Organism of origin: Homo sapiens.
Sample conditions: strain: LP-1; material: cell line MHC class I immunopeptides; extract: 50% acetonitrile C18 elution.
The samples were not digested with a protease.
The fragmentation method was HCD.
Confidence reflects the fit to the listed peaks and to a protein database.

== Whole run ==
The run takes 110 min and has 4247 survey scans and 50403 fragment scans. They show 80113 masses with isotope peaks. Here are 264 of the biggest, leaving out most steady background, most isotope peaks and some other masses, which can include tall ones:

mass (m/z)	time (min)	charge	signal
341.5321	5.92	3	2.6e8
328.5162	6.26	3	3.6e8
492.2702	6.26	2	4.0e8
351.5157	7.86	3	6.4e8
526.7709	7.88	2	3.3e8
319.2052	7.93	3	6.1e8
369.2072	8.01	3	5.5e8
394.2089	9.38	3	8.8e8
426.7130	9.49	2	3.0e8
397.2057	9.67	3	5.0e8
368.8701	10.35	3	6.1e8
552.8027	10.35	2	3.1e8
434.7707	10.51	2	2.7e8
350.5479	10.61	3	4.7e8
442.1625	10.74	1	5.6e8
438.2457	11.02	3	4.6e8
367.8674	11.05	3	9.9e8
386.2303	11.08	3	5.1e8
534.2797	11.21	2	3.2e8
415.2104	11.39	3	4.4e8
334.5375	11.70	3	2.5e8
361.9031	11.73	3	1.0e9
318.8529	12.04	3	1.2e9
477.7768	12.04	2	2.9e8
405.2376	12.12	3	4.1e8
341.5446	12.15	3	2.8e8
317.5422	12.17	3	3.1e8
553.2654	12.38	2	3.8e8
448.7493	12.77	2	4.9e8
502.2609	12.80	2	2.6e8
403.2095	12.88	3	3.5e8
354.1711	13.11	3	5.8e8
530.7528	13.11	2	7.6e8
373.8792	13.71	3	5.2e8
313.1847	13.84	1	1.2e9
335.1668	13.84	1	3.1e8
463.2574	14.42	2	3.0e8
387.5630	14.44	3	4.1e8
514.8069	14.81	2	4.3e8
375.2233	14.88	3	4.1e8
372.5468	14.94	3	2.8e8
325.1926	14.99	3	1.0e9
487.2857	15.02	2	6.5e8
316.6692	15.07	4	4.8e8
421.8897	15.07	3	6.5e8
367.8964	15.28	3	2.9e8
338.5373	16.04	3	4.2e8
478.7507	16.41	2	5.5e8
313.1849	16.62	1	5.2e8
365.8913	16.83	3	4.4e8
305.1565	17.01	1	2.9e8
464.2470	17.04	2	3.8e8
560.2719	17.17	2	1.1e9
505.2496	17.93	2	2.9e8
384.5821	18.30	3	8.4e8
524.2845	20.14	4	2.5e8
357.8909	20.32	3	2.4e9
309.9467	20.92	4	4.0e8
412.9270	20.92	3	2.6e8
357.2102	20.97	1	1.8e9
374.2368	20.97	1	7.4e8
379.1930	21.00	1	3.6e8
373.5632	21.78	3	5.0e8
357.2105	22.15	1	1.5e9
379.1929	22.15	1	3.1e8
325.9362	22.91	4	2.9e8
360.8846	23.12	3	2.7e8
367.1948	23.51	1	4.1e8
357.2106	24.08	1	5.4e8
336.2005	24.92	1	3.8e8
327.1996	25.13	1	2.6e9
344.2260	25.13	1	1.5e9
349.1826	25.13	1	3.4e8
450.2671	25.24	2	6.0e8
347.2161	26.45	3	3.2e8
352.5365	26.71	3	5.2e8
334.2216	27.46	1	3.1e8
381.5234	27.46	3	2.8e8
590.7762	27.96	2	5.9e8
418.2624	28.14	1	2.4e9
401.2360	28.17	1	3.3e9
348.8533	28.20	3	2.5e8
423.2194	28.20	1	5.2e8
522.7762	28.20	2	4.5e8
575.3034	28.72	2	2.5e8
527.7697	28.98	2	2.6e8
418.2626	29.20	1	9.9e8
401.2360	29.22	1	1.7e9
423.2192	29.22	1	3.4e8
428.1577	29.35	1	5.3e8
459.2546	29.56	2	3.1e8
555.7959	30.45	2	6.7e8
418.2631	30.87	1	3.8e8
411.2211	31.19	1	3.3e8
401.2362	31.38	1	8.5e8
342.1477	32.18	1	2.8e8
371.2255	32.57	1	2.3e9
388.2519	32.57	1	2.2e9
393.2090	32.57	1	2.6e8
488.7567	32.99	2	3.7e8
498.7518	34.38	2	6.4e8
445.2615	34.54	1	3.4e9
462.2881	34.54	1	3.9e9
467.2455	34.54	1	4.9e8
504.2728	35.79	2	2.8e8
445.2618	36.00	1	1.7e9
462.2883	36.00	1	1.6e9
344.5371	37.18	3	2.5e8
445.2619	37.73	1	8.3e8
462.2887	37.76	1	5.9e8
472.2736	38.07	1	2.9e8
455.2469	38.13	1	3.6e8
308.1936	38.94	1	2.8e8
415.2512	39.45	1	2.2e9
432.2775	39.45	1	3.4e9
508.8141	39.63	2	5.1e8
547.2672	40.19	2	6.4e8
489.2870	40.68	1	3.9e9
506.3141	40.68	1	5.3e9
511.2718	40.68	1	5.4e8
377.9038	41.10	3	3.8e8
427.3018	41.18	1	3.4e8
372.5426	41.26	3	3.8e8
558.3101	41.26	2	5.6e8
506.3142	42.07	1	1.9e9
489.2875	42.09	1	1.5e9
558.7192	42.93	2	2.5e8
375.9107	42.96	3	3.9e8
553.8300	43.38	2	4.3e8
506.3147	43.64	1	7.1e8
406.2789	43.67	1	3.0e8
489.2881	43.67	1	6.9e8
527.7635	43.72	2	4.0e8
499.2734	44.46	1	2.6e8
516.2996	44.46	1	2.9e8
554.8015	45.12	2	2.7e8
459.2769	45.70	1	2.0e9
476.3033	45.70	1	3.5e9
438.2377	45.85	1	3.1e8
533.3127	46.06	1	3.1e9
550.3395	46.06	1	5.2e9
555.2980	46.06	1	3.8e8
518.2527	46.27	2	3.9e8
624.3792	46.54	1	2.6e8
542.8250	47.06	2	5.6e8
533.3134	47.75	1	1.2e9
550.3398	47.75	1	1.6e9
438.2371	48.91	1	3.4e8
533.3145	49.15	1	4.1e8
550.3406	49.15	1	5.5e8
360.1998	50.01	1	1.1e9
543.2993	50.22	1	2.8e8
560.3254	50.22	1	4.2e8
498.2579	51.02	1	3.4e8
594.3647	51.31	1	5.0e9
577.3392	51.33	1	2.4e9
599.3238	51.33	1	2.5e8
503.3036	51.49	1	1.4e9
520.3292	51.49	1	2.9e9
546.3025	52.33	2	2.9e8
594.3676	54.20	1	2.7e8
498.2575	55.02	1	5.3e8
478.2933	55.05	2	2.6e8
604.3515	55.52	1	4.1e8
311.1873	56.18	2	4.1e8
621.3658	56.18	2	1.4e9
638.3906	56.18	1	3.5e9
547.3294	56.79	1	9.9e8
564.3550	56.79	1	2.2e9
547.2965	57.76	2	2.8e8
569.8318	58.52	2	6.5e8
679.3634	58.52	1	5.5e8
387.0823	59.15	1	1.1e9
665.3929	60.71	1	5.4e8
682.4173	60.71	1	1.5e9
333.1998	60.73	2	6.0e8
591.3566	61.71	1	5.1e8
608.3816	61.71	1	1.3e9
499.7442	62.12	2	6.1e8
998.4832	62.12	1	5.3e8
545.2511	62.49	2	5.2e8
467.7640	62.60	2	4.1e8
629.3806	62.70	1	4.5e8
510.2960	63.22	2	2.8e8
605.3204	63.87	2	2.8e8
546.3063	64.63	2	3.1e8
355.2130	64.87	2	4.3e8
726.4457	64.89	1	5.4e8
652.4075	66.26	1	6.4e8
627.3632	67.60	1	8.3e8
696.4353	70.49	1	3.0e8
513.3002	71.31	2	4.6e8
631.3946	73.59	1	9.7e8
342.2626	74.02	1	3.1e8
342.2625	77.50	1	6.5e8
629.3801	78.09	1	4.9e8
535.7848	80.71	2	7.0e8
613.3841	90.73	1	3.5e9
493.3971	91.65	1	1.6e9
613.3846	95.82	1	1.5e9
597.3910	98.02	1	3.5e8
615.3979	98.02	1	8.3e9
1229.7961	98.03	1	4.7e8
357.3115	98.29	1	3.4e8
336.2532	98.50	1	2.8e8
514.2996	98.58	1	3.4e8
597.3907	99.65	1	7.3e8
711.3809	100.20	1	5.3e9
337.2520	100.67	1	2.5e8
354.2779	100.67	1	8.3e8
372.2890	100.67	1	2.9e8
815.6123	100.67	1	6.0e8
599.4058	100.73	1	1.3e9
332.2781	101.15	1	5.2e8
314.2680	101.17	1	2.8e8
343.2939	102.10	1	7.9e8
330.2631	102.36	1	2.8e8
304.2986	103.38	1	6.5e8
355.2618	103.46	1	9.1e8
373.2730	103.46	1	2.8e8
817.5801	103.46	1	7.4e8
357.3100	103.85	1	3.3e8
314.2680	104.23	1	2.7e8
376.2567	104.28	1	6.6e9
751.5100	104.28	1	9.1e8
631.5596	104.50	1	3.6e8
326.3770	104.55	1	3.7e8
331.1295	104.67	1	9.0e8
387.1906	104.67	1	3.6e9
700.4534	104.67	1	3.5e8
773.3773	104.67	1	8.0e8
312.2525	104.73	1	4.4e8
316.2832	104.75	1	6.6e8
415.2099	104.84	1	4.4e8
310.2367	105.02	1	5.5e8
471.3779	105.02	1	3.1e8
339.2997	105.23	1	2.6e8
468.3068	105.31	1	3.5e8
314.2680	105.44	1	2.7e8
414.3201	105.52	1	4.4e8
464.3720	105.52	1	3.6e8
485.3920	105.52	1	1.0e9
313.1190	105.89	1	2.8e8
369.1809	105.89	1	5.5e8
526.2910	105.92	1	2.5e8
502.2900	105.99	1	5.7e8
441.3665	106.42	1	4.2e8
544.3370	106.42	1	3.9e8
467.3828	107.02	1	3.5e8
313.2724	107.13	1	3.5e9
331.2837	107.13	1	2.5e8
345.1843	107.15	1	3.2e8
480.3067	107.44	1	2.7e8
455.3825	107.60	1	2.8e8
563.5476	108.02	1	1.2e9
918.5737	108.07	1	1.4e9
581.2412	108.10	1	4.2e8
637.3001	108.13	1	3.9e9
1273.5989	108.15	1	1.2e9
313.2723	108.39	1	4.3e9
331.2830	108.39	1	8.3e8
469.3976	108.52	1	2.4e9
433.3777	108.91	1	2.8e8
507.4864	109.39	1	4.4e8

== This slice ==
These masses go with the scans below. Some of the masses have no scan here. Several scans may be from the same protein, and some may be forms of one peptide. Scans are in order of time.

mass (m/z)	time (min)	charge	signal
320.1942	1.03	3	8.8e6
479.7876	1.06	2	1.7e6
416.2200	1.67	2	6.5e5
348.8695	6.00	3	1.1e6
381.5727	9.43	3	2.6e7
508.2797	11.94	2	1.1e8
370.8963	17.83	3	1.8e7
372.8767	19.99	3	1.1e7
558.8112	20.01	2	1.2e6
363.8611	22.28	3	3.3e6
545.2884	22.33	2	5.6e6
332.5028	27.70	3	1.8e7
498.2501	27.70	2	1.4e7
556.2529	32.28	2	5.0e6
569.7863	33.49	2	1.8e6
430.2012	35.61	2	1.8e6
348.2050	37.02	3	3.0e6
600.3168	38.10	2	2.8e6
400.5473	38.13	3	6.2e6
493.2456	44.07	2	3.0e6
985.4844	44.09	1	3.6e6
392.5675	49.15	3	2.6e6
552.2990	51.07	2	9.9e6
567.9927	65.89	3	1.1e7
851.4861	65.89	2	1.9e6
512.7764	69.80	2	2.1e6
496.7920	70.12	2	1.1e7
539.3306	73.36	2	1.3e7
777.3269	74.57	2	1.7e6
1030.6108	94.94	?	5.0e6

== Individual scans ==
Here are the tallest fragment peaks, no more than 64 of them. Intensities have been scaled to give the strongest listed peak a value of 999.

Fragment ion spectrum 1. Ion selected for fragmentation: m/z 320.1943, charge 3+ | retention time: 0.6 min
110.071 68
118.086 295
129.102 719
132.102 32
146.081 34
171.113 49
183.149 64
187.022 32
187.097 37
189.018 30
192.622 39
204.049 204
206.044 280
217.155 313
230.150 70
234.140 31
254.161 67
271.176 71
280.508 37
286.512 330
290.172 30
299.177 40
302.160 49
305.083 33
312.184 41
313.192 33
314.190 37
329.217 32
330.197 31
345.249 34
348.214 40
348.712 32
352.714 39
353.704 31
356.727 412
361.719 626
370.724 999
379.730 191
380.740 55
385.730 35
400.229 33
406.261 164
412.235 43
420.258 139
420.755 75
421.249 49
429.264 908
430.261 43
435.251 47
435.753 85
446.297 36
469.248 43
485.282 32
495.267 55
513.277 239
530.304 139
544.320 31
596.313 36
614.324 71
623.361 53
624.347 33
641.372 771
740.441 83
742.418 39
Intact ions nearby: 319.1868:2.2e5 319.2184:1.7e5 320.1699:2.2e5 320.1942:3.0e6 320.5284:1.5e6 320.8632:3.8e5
Fragment matches: y1 = 118.09, a2 = 171.11, y2 = 217.16, y7^3 = 254.16, y8^3 = 286.51, prec-H2O^3 = 314.19, int TKV = 329.22, y3 = 345.25, y7^2 = 380.74, y8-H2O^2 = 420.26, y8-NH3^2 = 420.76, b8^2 = 421.25, y8^2 = 429.26, y4 = 446.30, a5 = 485.28, b5-H2O = 495.27, b5 = 513.28, b6-H2O = 596.31, b6 = 614.32, int PRGTTK = 641.37, b7 = 742.42
Peptide call: TPRGTTKVV
Confidence: 99%
Source protein: Zinc finger MYM-type protein 3 (ZMYM3, Q14202)

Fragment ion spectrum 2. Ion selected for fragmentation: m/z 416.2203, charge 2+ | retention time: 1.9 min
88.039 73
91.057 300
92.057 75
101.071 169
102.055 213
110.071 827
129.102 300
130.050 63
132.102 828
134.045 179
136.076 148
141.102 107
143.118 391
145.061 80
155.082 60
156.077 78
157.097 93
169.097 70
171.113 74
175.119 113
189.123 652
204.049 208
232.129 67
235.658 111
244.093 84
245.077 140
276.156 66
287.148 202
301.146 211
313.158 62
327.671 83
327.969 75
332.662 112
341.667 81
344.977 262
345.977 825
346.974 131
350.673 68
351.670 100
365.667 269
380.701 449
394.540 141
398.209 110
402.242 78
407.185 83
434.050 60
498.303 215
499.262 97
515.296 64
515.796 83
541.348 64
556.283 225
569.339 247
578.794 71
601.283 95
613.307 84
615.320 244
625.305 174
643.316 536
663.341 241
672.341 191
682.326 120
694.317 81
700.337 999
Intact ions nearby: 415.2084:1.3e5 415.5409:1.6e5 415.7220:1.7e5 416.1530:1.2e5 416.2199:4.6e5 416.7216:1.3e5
Fragment matches: imm(D) = 88.04, a1 = 101.07, y1 = 132.10, y2-H2O = 171.11, y2 = 189.12, b2 = 244.09, y3 = 276.16, b6-H2O^2 = 313.16, b7-H2O^2 = 341.67, b7^2 = 350.67, b4 = 499.26, b5 = 556.28, a6 = 615.32, b6-H2O = 625.31, b6 = 643.32, a7 = 672.34, b7-H2O = 682.33, b7 = 700.34
Peptide call: QDRVGSGL
Confidence: 65%
Runners-up: SPRASGSGL - 20%

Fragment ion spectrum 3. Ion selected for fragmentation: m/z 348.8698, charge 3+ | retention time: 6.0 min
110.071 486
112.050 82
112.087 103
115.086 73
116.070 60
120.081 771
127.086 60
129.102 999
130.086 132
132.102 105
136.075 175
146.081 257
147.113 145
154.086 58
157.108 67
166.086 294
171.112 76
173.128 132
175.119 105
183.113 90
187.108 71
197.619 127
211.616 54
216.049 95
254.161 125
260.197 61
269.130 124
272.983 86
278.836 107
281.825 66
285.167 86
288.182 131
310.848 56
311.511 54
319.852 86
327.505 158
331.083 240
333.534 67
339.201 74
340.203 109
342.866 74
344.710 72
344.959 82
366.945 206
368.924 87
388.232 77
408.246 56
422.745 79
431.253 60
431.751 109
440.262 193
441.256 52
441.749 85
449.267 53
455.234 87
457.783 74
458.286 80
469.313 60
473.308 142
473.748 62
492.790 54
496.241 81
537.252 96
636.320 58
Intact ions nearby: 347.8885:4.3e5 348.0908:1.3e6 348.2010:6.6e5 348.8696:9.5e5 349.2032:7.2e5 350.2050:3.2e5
Fragment matches: -
Peptide call: no reliable match

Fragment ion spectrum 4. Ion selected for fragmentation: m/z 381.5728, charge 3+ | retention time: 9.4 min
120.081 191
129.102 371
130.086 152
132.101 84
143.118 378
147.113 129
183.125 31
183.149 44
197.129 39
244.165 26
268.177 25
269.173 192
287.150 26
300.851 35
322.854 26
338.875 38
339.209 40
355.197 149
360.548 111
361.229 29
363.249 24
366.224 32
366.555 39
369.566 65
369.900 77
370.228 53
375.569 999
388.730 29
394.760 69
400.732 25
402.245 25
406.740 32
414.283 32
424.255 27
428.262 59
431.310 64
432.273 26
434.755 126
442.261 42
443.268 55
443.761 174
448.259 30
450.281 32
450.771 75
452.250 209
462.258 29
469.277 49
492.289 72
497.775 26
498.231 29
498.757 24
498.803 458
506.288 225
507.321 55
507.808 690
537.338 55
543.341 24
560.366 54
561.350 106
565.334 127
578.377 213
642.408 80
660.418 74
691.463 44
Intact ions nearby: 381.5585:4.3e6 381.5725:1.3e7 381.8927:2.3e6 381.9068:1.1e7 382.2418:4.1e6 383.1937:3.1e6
Fragment matches: imm(F) = 120.08, y1-H2O = 129.10, y1-NH3 = 130.09, y1 = 147.11, y8^3 = 338.88, y8^3 iso1 = 339.21, b3 = 355.20, prec-H2O^3 = 375.57, y6^2 = 394.76, y3-NH3 = 414.28, a4 = 424.26, y3 = 431.31, int FRK = 432.27, b7^2 = 434.76, b4 = 452.25, b8^2 = 498.80, y8^2 = 507.81, a5 = 537.34, y4-H2O = 560.37, y4-NH3 = 561.35, b5 = 565.33, y4 = 578.38, int PIFRK = 642.41, y5 = 691.46
Peptide call: KEPPIFRKK
Confidence: 99%
Source protein: Titin (TTN, Q8WZ42)

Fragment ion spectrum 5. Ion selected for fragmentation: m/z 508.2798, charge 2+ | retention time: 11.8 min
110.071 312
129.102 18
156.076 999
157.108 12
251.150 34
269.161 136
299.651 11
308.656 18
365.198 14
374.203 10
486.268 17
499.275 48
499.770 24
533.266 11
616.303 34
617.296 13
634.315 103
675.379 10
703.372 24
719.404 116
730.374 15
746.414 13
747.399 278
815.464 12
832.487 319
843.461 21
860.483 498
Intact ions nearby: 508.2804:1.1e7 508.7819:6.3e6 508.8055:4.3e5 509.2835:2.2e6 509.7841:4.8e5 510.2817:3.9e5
Fragment matches: imm(H) = 110.07, y1 = 156.08, y2-H2O = 251.15, y2 = 269.16, b6-H2O^2 = 308.66, b7-H2O^2 = 365.20, b7^2 = 374.20, prec-H2O^2 = 499.28, prec-NH3^2 = 499.77, b5 = 533.27, b6-H2O = 616.30, b6 = 634.32, a7 = 719.40, b7-NH3 = 730.37, b7 = 747.40, a8 = 832.49, b8-NH3 = 843.46, b8 = 860.48
Peptide call: RTSTSTLLH
Confidence: 99%
Source protein: Ubiquitin-associated protein 2-like (UBAP2L, Q14157)

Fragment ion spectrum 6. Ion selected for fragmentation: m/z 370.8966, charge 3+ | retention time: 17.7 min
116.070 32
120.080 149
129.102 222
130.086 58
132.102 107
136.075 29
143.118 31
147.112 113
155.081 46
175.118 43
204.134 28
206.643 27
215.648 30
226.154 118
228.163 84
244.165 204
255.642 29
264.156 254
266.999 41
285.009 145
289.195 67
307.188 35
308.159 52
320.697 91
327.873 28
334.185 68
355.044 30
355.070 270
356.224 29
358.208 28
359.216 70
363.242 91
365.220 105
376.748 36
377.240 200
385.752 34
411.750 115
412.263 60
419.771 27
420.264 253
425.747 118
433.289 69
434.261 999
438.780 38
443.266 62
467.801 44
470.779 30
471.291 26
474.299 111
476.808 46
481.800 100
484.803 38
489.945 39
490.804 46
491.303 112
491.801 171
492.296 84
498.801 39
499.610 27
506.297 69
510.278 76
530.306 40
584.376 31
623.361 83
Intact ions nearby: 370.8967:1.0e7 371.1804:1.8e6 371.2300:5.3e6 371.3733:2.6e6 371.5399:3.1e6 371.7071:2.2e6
Fragment matches: b2-NH3^2 = 120.08, y1-H2O = 129.10, y1-NH3 = 130.09, y1 = 147.11, b3^2 = 206.64, y2-H2O = 226.15, y2 = 244.17, b4-NH3^2 = 255.64, b4^2 = 264.16, b5^2 = 320.70, y3 = 358.21, prec-NH3^3 = 365.22, b6^2 = 377.24, b7-NH3^2 = 425.75, b7^2 = 434.26, y4 = 471.29, b4-NH3 = 510.28, y5 = 584.38, b5-NH3 = 623.36
Peptide call: RVRDLLNPK
Confidence: 99%
Source protein: Kinesin-like protein KIF1B (KIF1B, O60333) (or a close relative)

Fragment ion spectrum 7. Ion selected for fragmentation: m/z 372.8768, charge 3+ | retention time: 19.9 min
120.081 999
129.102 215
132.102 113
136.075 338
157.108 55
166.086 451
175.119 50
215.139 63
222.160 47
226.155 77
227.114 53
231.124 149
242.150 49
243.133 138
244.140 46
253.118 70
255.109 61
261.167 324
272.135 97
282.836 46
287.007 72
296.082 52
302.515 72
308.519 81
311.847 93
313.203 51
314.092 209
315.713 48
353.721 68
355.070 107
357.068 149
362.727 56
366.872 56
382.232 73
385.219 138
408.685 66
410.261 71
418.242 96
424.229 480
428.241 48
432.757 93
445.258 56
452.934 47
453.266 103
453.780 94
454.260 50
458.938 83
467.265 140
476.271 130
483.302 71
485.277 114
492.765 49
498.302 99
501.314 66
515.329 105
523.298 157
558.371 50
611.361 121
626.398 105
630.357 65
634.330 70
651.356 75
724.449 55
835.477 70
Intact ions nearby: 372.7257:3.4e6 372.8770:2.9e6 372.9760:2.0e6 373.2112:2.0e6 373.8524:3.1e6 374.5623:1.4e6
Fragment matches: imm(F) = 120.08, y1 = 166.09, a2 = 244.14, y2 = 253.12, b2-NH3 = 255.11, b2 = 272.14, prec-H2O^3 = 366.87, b6^2 = 382.23, b3 = 385.22, b7^2 = 432.76, b8-H2O^2 = 467.27, b8^2 = 476.27, b4 = 498.30, b5 = 626.40
Peptide call: DRLIKHTSF
Confidence: 99%
Source protein: Dedicator of cytokinesis protein 9 (DOCK9, Q9BZ29)

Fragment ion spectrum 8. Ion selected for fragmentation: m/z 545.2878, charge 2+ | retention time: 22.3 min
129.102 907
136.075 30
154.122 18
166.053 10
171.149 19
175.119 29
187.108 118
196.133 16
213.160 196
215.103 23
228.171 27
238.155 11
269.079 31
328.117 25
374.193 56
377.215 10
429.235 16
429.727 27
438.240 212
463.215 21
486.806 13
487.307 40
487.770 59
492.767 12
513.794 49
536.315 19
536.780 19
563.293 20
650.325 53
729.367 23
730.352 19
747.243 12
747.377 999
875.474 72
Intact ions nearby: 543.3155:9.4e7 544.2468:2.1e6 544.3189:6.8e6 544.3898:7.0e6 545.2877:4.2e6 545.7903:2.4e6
Fragment matches: y1 = 175.12, a2 = 187.11, b2 = 215.10, int VK = 228.17, y6^2 = 374.19, y3 = 377.22, y7-H2O^2 = 429.24, y7-NH3^2 = 429.73, y7^2 = 438.24, y8^2 = 487.77, y4 = 563.29, y5 = 650.33, y6-H2O = 729.37, y6-NH3 = 730.35, y6 = 747.38, y7 = 875.47
Peptide call: DVKPSWTTR
Confidence: 99%
Source protein: Transmembrane protein 237 (TMEM237, Q96Q45)

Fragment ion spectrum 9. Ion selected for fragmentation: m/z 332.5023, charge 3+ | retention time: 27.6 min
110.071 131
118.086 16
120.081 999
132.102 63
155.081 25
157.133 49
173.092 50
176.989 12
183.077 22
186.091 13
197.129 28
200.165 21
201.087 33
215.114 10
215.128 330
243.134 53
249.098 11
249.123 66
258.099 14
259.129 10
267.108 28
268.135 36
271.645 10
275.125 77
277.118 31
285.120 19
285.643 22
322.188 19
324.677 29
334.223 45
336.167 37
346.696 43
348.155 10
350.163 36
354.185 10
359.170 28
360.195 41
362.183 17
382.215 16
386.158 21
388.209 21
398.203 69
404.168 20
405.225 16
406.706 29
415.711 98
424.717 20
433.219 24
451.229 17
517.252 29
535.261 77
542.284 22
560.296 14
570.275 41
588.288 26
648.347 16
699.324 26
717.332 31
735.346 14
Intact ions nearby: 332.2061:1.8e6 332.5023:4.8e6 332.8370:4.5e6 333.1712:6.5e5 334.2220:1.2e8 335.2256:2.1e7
Fragment matches: imm(H) = 110.07, imm(F) = 120.08, y1 = 132.10, int EA-CO = 173.09, int EA-H2O = 183.08, int EA = 201.09, y2-H2O = 243.13, int HE-H2O = 249.10, a2 = 249.12, y4-H2O^2 = 259.13, int HE = 267.11, y4^2 = 268.14, int HH = 275.13, b2 = 277.12, int AIH = 322.19, y5^2 = 324.68, b3 = 348.16, y6^2 = 360.20, int HHE-H2O = 386.16, int IHH = 388.21, y3 = 398.20, int HHE = 404.17, y7-H2O^2 = 415.71, y7^2 = 424.72, int EAIH = 451.23, y4-H2O = 517.25, y4 = 535.26, y5 = 648.35
Peptide call: FEAIHHEL
Confidence: 99%
Source protein: Disks large homolog 5 (DLG5, Q8TDM6)

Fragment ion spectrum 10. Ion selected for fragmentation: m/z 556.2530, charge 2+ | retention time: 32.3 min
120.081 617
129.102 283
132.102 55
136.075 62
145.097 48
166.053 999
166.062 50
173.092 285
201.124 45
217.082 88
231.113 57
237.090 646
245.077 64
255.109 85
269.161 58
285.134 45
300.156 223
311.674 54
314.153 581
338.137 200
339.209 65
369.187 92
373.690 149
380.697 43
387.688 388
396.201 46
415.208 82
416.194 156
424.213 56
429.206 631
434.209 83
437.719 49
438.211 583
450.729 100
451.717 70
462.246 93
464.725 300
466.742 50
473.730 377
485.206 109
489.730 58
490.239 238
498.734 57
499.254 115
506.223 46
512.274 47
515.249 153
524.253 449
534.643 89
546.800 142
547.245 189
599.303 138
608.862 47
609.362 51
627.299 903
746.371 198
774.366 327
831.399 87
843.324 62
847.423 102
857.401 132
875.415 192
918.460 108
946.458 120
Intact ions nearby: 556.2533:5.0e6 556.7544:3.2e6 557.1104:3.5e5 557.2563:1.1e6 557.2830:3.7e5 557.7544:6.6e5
Fragment matches: imm(F) = 120.08, y1 = 166.05, y2-CH4SO = 173.09, y2 = 237.09, b2-NH3 = 255.11, int FH = 285.13, b5^2 = 314.15, y3 = 338.14, b6^2 = 387.69, b7-H2O^2 = 429.21, b7^2 = 438.21, a4 = 462.25, b8-H2O^2 = 464.73, y8-CH4SO^2 = 466.74, b8^2 = 473.73, y4 = 485.21, y8-H2O^2 = 489.73, b4 = 490.24, y8^2 = 498.73, int RAFH = 512.27, prec-CH4SO^2 = 524.25, prec-H2O^2 = 547.25, a5 = 599.30, b5 = 627.30, a6 = 746.37, b6 = 774.37, a7 = 847.42, b7-H2O = 857.40, b7 = 875.42, a8 = 918.46, b8 = 946.46
Peptide call: DRAFHFTAM(ox)
Confidence: 99%
Source protein: snRNA-activating protein complex subunit 1 (SNAPC1, Q16533)

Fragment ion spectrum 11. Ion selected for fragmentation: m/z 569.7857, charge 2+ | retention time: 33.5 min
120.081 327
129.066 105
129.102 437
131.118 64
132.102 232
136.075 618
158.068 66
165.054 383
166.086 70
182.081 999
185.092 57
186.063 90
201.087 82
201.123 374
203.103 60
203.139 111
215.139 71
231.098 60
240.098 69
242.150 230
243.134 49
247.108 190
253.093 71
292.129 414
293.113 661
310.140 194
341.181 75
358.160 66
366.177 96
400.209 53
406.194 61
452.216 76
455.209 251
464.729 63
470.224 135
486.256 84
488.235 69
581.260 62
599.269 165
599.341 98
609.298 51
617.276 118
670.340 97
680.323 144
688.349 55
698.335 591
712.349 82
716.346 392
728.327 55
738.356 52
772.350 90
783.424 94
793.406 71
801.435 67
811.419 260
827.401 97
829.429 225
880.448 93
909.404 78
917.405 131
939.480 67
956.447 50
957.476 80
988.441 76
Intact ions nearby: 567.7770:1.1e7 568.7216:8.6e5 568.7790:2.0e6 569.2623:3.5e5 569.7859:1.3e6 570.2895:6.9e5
Fragment matches: imm(Y) = 136.08, y1 = 182.08, a2 = 203.10, b2 = 231.10, int LQ = 242.15, y2-H2O = 292.13, y2-NH3 = 293.11, y2 = 310.14, b3-H2O = 341.18, int EEV = 358.16, y3-NH3 = 406.19, b4-H2O = 470.22, int KEEV = 486.26, b4 = 488.24, b5-H2O = 599.27, b5 = 617.28, a6 = 688.35, b6-H2O = 698.34, b6 = 716.35, a7 = 801.44, b7-H2O = 811.42, b7 = 829.43, b8-H2O = 939.48
Peptide call: ETKEEVLQY
Confidence: 99%
Source protein: Amyloid beta precursor like protein 2 (APLP2, Q06481)

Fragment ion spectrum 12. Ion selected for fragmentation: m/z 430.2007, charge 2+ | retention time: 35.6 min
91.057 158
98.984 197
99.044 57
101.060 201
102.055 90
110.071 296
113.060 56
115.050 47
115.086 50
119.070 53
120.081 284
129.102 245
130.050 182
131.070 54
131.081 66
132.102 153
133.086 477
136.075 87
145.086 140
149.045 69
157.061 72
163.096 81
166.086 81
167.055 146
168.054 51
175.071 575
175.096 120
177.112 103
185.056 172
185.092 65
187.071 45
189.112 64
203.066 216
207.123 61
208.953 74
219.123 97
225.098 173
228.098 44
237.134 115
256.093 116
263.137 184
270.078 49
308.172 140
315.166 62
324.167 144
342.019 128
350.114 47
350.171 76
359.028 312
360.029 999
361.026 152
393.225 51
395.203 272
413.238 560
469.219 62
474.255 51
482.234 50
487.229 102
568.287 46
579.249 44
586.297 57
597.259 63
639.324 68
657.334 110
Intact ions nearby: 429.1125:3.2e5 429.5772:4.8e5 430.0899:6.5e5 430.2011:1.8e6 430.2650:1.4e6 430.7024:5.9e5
Fragment matches: imm(H) = 110.07, imm(F) = 120.08, y1 = 166.09, a2 = 175.07, b2-H2O = 185.06, b2 = 203.07, b3-H2O = 256.09, y2 = 263.14, int AVH = 308.17, int VHS = 324.17, y3 = 350.17, int SAVH = 395.20, y4-H2O = 469.22, y4 = 487.23, y5-H2O = 568.29, b6-H2O = 579.25, y5 = 586.30, b6 = 597.26, y6-H2O = 639.32, y6 = 657.33
Peptide call: DSAVHSPF
Confidence: 99%
Source protein: Ubiquitin-associated protein 2-like (UBAP2L, Q14157)

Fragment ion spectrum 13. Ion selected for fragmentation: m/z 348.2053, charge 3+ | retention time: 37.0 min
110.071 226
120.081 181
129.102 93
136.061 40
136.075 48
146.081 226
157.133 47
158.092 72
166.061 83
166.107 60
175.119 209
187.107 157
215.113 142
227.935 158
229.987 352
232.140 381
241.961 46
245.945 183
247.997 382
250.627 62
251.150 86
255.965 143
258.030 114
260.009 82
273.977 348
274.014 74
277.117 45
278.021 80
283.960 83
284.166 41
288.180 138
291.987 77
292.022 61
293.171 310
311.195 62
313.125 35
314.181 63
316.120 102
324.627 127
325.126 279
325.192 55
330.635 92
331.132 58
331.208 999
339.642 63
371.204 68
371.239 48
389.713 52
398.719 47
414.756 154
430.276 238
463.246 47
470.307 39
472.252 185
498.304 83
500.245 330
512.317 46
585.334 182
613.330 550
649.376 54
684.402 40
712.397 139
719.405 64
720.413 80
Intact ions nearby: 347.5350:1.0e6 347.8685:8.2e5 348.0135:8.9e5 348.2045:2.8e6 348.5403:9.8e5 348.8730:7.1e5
Fragment matches: y1-NH3 = 158.09, y3^2 = 166.11, y1 = 175.12, a2 = 187.11, y2-NH3 = 215.11, y2 = 232.14, b4^2 = 250.63, y3-NH3 = 314.18, y3 = 331.21, b3 = 371.20, y7^2 = 414.76, y4 = 430.28, a4 = 472.25, int VREL = 498.30, b4 = 500.25, a5 = 585.33, b5 = 613.33, a6 = 684.40, b6 = 712.40
Peptide call: DVRELVVGR
Confidence: 99%
Source protein: Kinesin-like protein KIF1B (KIF1B, O60333)

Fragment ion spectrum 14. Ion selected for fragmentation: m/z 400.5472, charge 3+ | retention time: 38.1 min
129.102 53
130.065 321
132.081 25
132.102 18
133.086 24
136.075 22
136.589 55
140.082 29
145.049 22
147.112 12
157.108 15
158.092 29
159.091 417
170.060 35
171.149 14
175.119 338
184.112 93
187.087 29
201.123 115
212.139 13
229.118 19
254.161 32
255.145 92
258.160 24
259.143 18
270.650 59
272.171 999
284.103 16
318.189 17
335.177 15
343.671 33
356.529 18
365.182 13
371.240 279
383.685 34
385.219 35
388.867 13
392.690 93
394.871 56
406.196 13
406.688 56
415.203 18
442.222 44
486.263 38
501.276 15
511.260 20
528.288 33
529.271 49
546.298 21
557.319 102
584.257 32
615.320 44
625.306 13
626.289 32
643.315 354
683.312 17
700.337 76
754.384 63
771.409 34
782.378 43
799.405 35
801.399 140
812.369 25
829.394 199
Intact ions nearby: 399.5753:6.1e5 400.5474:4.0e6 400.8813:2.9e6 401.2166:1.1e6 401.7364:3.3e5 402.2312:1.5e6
Fragment matches: y2^2 = 136.59, y1-H2O = 157.11, y1-NH3 = 158.09, imm(W) = 159.09, y1 = 175.12, a2 = 201.12, b2 = 229.12, y2-H2O = 254.16, y2-NH3 = 255.15, y4-NH3^2 = 270.65, y2 = 272.17, y3 = 371.24, b3 = 385.22, prec-NH3^3 = 394.87, b7-H2O^2 = 406.20, b7-NH3^2 = 406.69, b7^2 = 415.20, y8^2 = 486.26, a5 = 501.28, b5-H2O = 511.26, b5 = 529.27, y4 = 557.32, a6 = 615.32, b6-H2O = 625.31, b6-NH3 = 626.29, b6 = 643.32, a7 = 801.40, b7-NH3 = 812.37, b7 = 829.39
Peptide call: DLRGSNWVPR
Confidence: 99%
Source protein: Eukaryotic translation initiation factor 4 gamma 1 (EIF4G1, Q04637)

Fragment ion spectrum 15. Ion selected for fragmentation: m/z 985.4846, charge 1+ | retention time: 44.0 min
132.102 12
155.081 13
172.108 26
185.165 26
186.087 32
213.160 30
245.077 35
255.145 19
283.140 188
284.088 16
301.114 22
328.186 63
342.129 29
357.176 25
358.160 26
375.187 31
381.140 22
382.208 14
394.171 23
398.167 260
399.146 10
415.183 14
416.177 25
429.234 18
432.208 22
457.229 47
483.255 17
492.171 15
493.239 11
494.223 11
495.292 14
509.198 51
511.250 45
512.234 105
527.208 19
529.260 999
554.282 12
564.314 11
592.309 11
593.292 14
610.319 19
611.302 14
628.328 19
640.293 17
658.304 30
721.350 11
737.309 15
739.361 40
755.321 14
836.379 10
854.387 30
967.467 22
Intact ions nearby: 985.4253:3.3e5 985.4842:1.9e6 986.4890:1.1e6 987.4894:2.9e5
Fragment matches: y1 = 132.10, int PG = 155.08, a2 = 185.17, int GQ = 186.09, b2 = 213.16, int DE = 245.08, int PGQ = 283.14, int GQD = 301.11, b3 = 328.19, int DEP = 342.13, y3-H2O = 357.18, int LDE = 358.16, y3 = 375.19, int PGQD = 398.17, y4-NH3 = 415.18, a4 = 429.23, y4 = 432.21, b4 = 457.23, y5-H2O = 511.25, y5-NH3 = 512.23, y5 = 529.26, b5 = 554.28, b6-H2O = 593.29, b6 = 611.30, y6-H2O = 640.29, y6 = 658.30, b7-H2O = 721.35, b7 = 739.36, y7-H2O = 755.32, b8-H2O = 836.38, b8 = 854.39, prec-H2O = 967.47
Peptide call: VLDEPGQDL
Confidence: 99%
Source protein: Zinc finger MYM-type protein 3 (ZMYM3, Q14202)

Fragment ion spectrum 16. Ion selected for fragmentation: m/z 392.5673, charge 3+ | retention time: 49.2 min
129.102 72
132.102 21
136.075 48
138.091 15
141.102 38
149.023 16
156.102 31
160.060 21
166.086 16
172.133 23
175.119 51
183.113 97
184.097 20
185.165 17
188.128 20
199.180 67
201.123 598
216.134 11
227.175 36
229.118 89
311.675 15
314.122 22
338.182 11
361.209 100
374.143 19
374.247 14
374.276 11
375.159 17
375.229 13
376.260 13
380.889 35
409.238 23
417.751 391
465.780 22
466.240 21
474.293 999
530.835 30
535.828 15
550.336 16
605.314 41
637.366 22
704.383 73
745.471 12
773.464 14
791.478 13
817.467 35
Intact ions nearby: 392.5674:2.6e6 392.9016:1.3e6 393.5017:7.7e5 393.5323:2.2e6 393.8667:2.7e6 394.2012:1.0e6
Fragment matches: imm(Y) = 136.08, y1 = 175.12, int LL-CO = 199.18, a2 = 201.12, int LL = 227.18, b2 = 229.12, y4^2 = 311.68, y2 = 338.18, y5^2 = 361.21, y6-NH3^2 = 409.24, y6^2 = 417.75, y7-NH3^2 = 465.78, y3 = 466.24, y7^2 = 474.29, y8^2 = 530.84, y4-NH3 = 605.31, y5-NH3 = 704.38, y6-NH3 = 817.47
Peptide call: DLLLVRQYR
Confidence: 99%
Source protein: DNA mismatch repair protein Msh2 (MSH2, P43246)

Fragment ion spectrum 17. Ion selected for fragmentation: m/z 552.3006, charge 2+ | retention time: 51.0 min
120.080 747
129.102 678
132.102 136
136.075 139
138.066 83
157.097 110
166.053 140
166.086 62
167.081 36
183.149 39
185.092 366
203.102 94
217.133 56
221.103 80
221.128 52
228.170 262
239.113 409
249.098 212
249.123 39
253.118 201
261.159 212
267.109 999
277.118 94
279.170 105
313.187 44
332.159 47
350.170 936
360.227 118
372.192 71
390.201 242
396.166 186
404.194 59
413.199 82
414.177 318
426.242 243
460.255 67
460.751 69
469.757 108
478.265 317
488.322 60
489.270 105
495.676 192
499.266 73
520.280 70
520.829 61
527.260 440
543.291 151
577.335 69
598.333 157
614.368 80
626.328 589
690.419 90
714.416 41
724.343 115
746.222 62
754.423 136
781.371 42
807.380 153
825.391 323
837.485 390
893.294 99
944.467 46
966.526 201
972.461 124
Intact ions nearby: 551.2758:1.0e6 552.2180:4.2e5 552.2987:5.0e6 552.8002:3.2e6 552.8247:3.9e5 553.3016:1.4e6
Fragment matches: imm(F) = 120.08, int PS-CO = 157.10, y1 = 166.09, int PS-H2O = 167.08, int PS = 185.09, int VK = 228.17, a2 = 239.11, b2-H2O = 249.10, int EF-CO = 249.12, y2 = 253.12, int FL = 261.16, b2 = 267.11, int EF = 277.12, int KPS = 313.19, y3-H2O = 332.16, y3 = 350.17, int FLV = 360.23, int EFL-H2O = 372.19, int EFL = 390.20, b3-H2O = 396.17, b3 = 414.18, b7^2 = 426.24, y4-H2O = 460.26, b8-H2O^2 = 460.75, b8^2 = 469.76, y4 = 478.27, int FLVK = 488.32, int EFLV = 489.27, a4 = 499.27, b4 = 527.26, prec-H2O^2 = 543.29, y5 = 577.34, a5 = 598.33, b5 = 626.33, y6 = 690.42, b6 = 754.42, y7 = 837.49, y8 = 966.53
Peptide call: HEFLVKPSF
Confidence: 90%
Source protein: DNA mismatch repair protein Msh2 (MSH2, P43246)

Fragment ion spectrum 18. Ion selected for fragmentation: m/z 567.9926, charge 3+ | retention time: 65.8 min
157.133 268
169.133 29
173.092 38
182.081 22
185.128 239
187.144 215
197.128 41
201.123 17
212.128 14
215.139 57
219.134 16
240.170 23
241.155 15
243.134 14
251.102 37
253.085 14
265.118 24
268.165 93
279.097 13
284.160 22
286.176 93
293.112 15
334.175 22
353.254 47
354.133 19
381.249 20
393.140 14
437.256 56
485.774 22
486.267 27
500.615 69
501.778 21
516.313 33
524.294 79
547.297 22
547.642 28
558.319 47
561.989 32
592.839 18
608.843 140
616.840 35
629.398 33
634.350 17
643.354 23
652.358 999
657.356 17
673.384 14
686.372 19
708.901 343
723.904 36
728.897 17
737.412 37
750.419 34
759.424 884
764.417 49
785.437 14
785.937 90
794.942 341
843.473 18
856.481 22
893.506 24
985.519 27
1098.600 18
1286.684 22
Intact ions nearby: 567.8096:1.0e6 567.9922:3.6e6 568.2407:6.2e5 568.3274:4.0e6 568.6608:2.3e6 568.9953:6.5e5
Fragment matches: a2 = 157.13, int AT = 173.09, b2 = 185.13, int TI-CO = 187.14, int TI-H2O = 197.13, int IS = 201.12, int TI = 215.14, int LE = 243.13, b3-H2O = 268.17, b3 = 286.18, y3 = 334.18, b4-H2O = 381.25, y8^2 = 437.26, y9^2 = 501.78, y5 = 547.30, y10^2 = 558.32, prec-H2O^3 = 561.99, y11^2 = 608.84, y12-H2O^2 = 643.35, y12^2 = 652.36, y6-NH3 = 686.37, y13^2 = 708.90, y14-H2O^2 = 750.42, y14^2 = 759.42, y7-NH3 = 785.44, y15-H2O^2 = 785.94, y15^2 = 794.94, y8-NH3 = 856.48, y9-NH3 = 985.52, y10-NH3 = 1098.60, y12-NH3 = 1286.68
Peptide call: LATISTLEAVRGRPFA
Confidence: 99%
Source protein: Protein CREG1 (CREG1, O75629)

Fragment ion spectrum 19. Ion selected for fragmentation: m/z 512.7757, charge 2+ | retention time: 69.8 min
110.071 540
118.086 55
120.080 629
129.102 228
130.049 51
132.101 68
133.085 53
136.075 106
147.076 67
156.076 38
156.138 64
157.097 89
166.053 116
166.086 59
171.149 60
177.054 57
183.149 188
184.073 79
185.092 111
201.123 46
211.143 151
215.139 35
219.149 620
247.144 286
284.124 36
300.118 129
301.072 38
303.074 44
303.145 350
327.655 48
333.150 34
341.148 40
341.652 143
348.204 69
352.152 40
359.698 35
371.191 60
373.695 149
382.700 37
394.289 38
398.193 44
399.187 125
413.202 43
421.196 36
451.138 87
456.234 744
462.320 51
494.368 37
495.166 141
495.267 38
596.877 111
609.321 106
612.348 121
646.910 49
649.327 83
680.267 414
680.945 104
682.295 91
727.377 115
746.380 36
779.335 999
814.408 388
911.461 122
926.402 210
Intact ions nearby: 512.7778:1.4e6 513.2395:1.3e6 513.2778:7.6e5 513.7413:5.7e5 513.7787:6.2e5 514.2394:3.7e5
Fragment matches: imm(H) = 110.07, imm(F) = 120.08, y1 = 166.09, a2 = 183.15, b2 = 211.14, int PSD = 300.12, y2 = 303.15, int PLH = 348.20, int PSDV = 399.19, b4 = 413.20, y8^2 = 456.23, y4-H2O = 495.27, b6 = 609.32, y5 = 612.35, y6 = 727.38, y7 = 814.41, y8 = 911.46
Peptide call: LPSDVPLHF
Confidence: 99%
Source protein: KAT8 regulatory NSL complex subunit 1-like protein (KANSL1L, A0AUZ9)

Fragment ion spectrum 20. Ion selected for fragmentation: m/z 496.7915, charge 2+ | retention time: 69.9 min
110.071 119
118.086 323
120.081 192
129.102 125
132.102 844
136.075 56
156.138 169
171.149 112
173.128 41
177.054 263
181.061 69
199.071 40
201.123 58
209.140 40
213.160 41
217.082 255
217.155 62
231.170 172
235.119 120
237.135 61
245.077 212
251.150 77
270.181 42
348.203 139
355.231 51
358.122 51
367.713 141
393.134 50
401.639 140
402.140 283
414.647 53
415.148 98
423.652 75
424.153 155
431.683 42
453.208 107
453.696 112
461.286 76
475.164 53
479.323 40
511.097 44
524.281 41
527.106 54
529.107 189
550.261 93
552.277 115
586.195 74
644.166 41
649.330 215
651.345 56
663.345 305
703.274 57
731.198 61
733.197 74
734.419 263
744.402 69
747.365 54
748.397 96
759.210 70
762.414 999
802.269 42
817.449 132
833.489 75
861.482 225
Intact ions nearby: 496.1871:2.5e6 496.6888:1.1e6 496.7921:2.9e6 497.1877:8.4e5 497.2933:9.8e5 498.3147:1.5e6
Fragment matches: imm(H) = 110.07, y1 = 132.10, y2-H2O = 213.16, y2 = 231.17, b3 = 348.20, int HISD = 453.21, b4 = 461.29, int PHISD = 550.26, int PHISDV = 649.33, b6 = 663.35, a7 = 734.42, b7-H2O = 744.40, b7 = 762.41, a8 = 833.49, b8 = 861.48
Peptide call: LPHISDVVL
Confidence: 99%
Source protein: Eukaryotic translation initiation factor 4 gamma 1 (EIF4G1, Q04637)

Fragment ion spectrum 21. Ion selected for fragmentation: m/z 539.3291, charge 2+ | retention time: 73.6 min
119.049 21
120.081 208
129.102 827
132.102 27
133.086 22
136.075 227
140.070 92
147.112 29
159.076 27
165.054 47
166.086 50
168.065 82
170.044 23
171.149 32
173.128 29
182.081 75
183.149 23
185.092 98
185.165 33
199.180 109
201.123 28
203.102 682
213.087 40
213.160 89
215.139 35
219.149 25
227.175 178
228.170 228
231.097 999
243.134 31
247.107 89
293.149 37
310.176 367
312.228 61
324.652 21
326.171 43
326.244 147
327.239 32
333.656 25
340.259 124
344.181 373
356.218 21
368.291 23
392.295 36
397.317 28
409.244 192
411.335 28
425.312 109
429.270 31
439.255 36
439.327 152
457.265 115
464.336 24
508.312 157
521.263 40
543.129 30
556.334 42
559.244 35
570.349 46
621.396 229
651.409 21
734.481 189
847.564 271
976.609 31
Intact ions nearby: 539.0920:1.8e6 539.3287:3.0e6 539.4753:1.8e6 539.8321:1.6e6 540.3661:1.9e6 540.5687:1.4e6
Fragment matches: imm(Y) = 136.08, y1 = 182.08, int IV-CO = 185.17, int LL-CO = 199.18, a2 = 203.10, b2-H2O = 213.09, int IV = 213.16, int EL-CO = 215.14, int LL = 227.18, int VK = 228.17, b2 = 231.10, int EL = 243.13, y2-NH3 = 293.15, y2 = 310.18, int IVV = 312.23, b3-H2O = 326.17, int LIV = 326.24, int VVK = 327.24, int LLI = 340.26, b3 = 344.18, int ELL = 356.22, y3 = 409.24, int LIVV = 425.31, a4 = 429.27, b4-H2O = 439.26, int LLIV = 439.33, b4 = 457.27, y4 = 508.31, b5 = 570.35, y5 = 621.40, b6-H2O = 651.41, y6 = 734.48, y7 = 847.56, y8 = 976.61
Peptide call: TELLIVVKY
Confidence: 99%
Source protein: Phosphatidylserine synthase 2 (PTDSS2, Q9BVG9)

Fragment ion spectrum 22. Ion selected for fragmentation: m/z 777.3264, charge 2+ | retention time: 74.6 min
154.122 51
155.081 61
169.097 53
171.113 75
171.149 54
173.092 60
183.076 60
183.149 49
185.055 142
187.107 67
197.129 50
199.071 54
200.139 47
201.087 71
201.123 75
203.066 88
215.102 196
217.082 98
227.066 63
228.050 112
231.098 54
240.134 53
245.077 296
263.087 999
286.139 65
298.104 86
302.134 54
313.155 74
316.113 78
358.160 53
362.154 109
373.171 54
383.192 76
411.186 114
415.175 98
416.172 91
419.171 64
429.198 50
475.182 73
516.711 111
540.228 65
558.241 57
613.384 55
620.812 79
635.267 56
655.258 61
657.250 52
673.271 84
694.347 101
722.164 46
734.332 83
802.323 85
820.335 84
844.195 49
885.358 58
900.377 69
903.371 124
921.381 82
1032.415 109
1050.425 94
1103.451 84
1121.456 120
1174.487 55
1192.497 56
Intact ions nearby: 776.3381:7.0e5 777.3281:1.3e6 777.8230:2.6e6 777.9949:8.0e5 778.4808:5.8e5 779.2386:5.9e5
Fragment matches: int AV = 171.11, a2 = 173.09, b2-H2O = 183.08, int VD-CO = 187.11, b2 = 201.09, int VD = 215.10, int TE = 231.10, y2-H2O = 245.08, y2 = 263.09, int AVD = 286.14, b3-H2O = 298.10, int TEA = 302.13, b3 = 316.11, int DLE = 358.16, y3 = 362.15, int TEAA = 373.17, b4-H2O = 411.19, b4 = 429.20, b5-H2O = 540.23, b5 = 558.24, b6-H2O = 655.26, b6 = 673.27, b7-H2O = 802.32, b7 = 820.34, b8-H2O = 903.37, b8 = 921.38, b9-H2O = 1032.42, b9 = 1050.43, b10-H2O = 1103.45, b10 = 1121.46, b11-H2O = 1174.49, b11 = 1192.50
Peptide call: EADLEDFTEAAVDE
Confidence: 99%
Source protein: Amyloid beta precursor like protein 2 (APLP2, Q06481)

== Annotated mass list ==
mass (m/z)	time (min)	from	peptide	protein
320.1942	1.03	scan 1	TPRGTTKVV	ZMYM3
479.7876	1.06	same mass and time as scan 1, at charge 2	TPRGTTKVV	ZMYM3
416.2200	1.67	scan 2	QDRVGSGL (uncertain)	-
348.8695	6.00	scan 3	unassigned	-
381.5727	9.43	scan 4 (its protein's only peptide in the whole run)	KEPPIFRKK	TTN (rests on one peptide)
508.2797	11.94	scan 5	RTSTSTLLH	UBAP2L
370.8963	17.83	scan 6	RVRDLLNPK	KIF1B (or a close relative)
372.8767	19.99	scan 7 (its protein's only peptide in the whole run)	DRLIKHTSF	DOCK9 (rests on one peptide)
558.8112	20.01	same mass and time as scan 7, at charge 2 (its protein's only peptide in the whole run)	DRLIKHTSF	DOCK9 (rests on one peptide)
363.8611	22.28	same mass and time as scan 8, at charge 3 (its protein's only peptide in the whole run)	DVKPSWTTR	TMEM237 (rests on one peptide)
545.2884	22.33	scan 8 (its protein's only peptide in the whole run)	DVKPSWTTR	TMEM237 (rests on one peptide)
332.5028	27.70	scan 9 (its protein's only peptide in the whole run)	FEAIHHEL	DLG5 (rests on one peptide)
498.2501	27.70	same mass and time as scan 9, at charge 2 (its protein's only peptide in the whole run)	FEAIHHEL	DLG5 (rests on one peptide)
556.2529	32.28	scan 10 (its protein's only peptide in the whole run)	DRAFHFTAM(ox)	SNAPC1 (rests on one peptide)
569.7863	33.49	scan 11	ETKEEVLQY	APLP2
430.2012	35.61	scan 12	DSAVHSPF	UBAP2L
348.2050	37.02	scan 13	DVRELVVGR	KIF1B
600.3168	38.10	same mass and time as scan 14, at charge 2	DLRGSNWVPR	EIF4G1
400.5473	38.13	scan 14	DLRGSNWVPR	EIF4G1
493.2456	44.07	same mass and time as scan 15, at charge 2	VLDEPGQDL	ZMYM3
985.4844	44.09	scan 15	VLDEPGQDL	ZMYM3
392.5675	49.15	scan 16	DLLLVRQYR	MSH2
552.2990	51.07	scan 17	HEFLVKPSF	MSH2
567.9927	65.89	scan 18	LATISTLEAVRGRPFA	CREG1
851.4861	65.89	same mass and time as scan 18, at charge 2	LATISTLEAVRGRPFA	CREG1
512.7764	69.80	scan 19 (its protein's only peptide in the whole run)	LPSDVPLHF	KANSL1L (rests on one peptide)
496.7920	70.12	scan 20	LPHISDVVL	EIF4G1
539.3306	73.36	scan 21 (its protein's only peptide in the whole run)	TELLIVVKY	PTDSS2 (rests on one peptide)
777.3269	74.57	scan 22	EADLEDFTEAAVDE	APLP2
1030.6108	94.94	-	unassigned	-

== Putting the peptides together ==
- Scans 1 and 15: 2 peptides of Zinc finger MYM-type protein 3 (ZMYM3, Q14202). These scans cover residues 988-996 and 1245-1253 of its 1370 residues.
- Scans 5 and 12: 2 peptides of Ubiquitin-associated protein 2-like (UBAP2L, Q14157). These scans cover residues 411-418 and 712-720 of its 1087 residues.
- Scans 6 and 13: 2 peptides of Kinesin-like protein KIF1B (KIF1B, O60333). These scans cover residues 153-161 and 1310-1318 of its 1816 residues. 1 of the peptides could also come from a close relative.
- Scans 11 and 22: 2 peptides of Amyloid beta precursor like protein 2 (APLP2, Q06481). These scans cover residues 82-90 and 243-256 of its 763 residues.
- Scans 14 and 20: 2 peptides of Eukaryotic translation initiation factor 4 gamma 1 (EIF4G1, Q04637). These scans cover residues 633-641 and 984-993 of its 1599 residues.
- Scans 16 and 17: 2 peptides of DNA mismatch repair protein Msh2 (MSH2, P43246). These scans cover residues 91-99 and 466-474 of its 934 residues.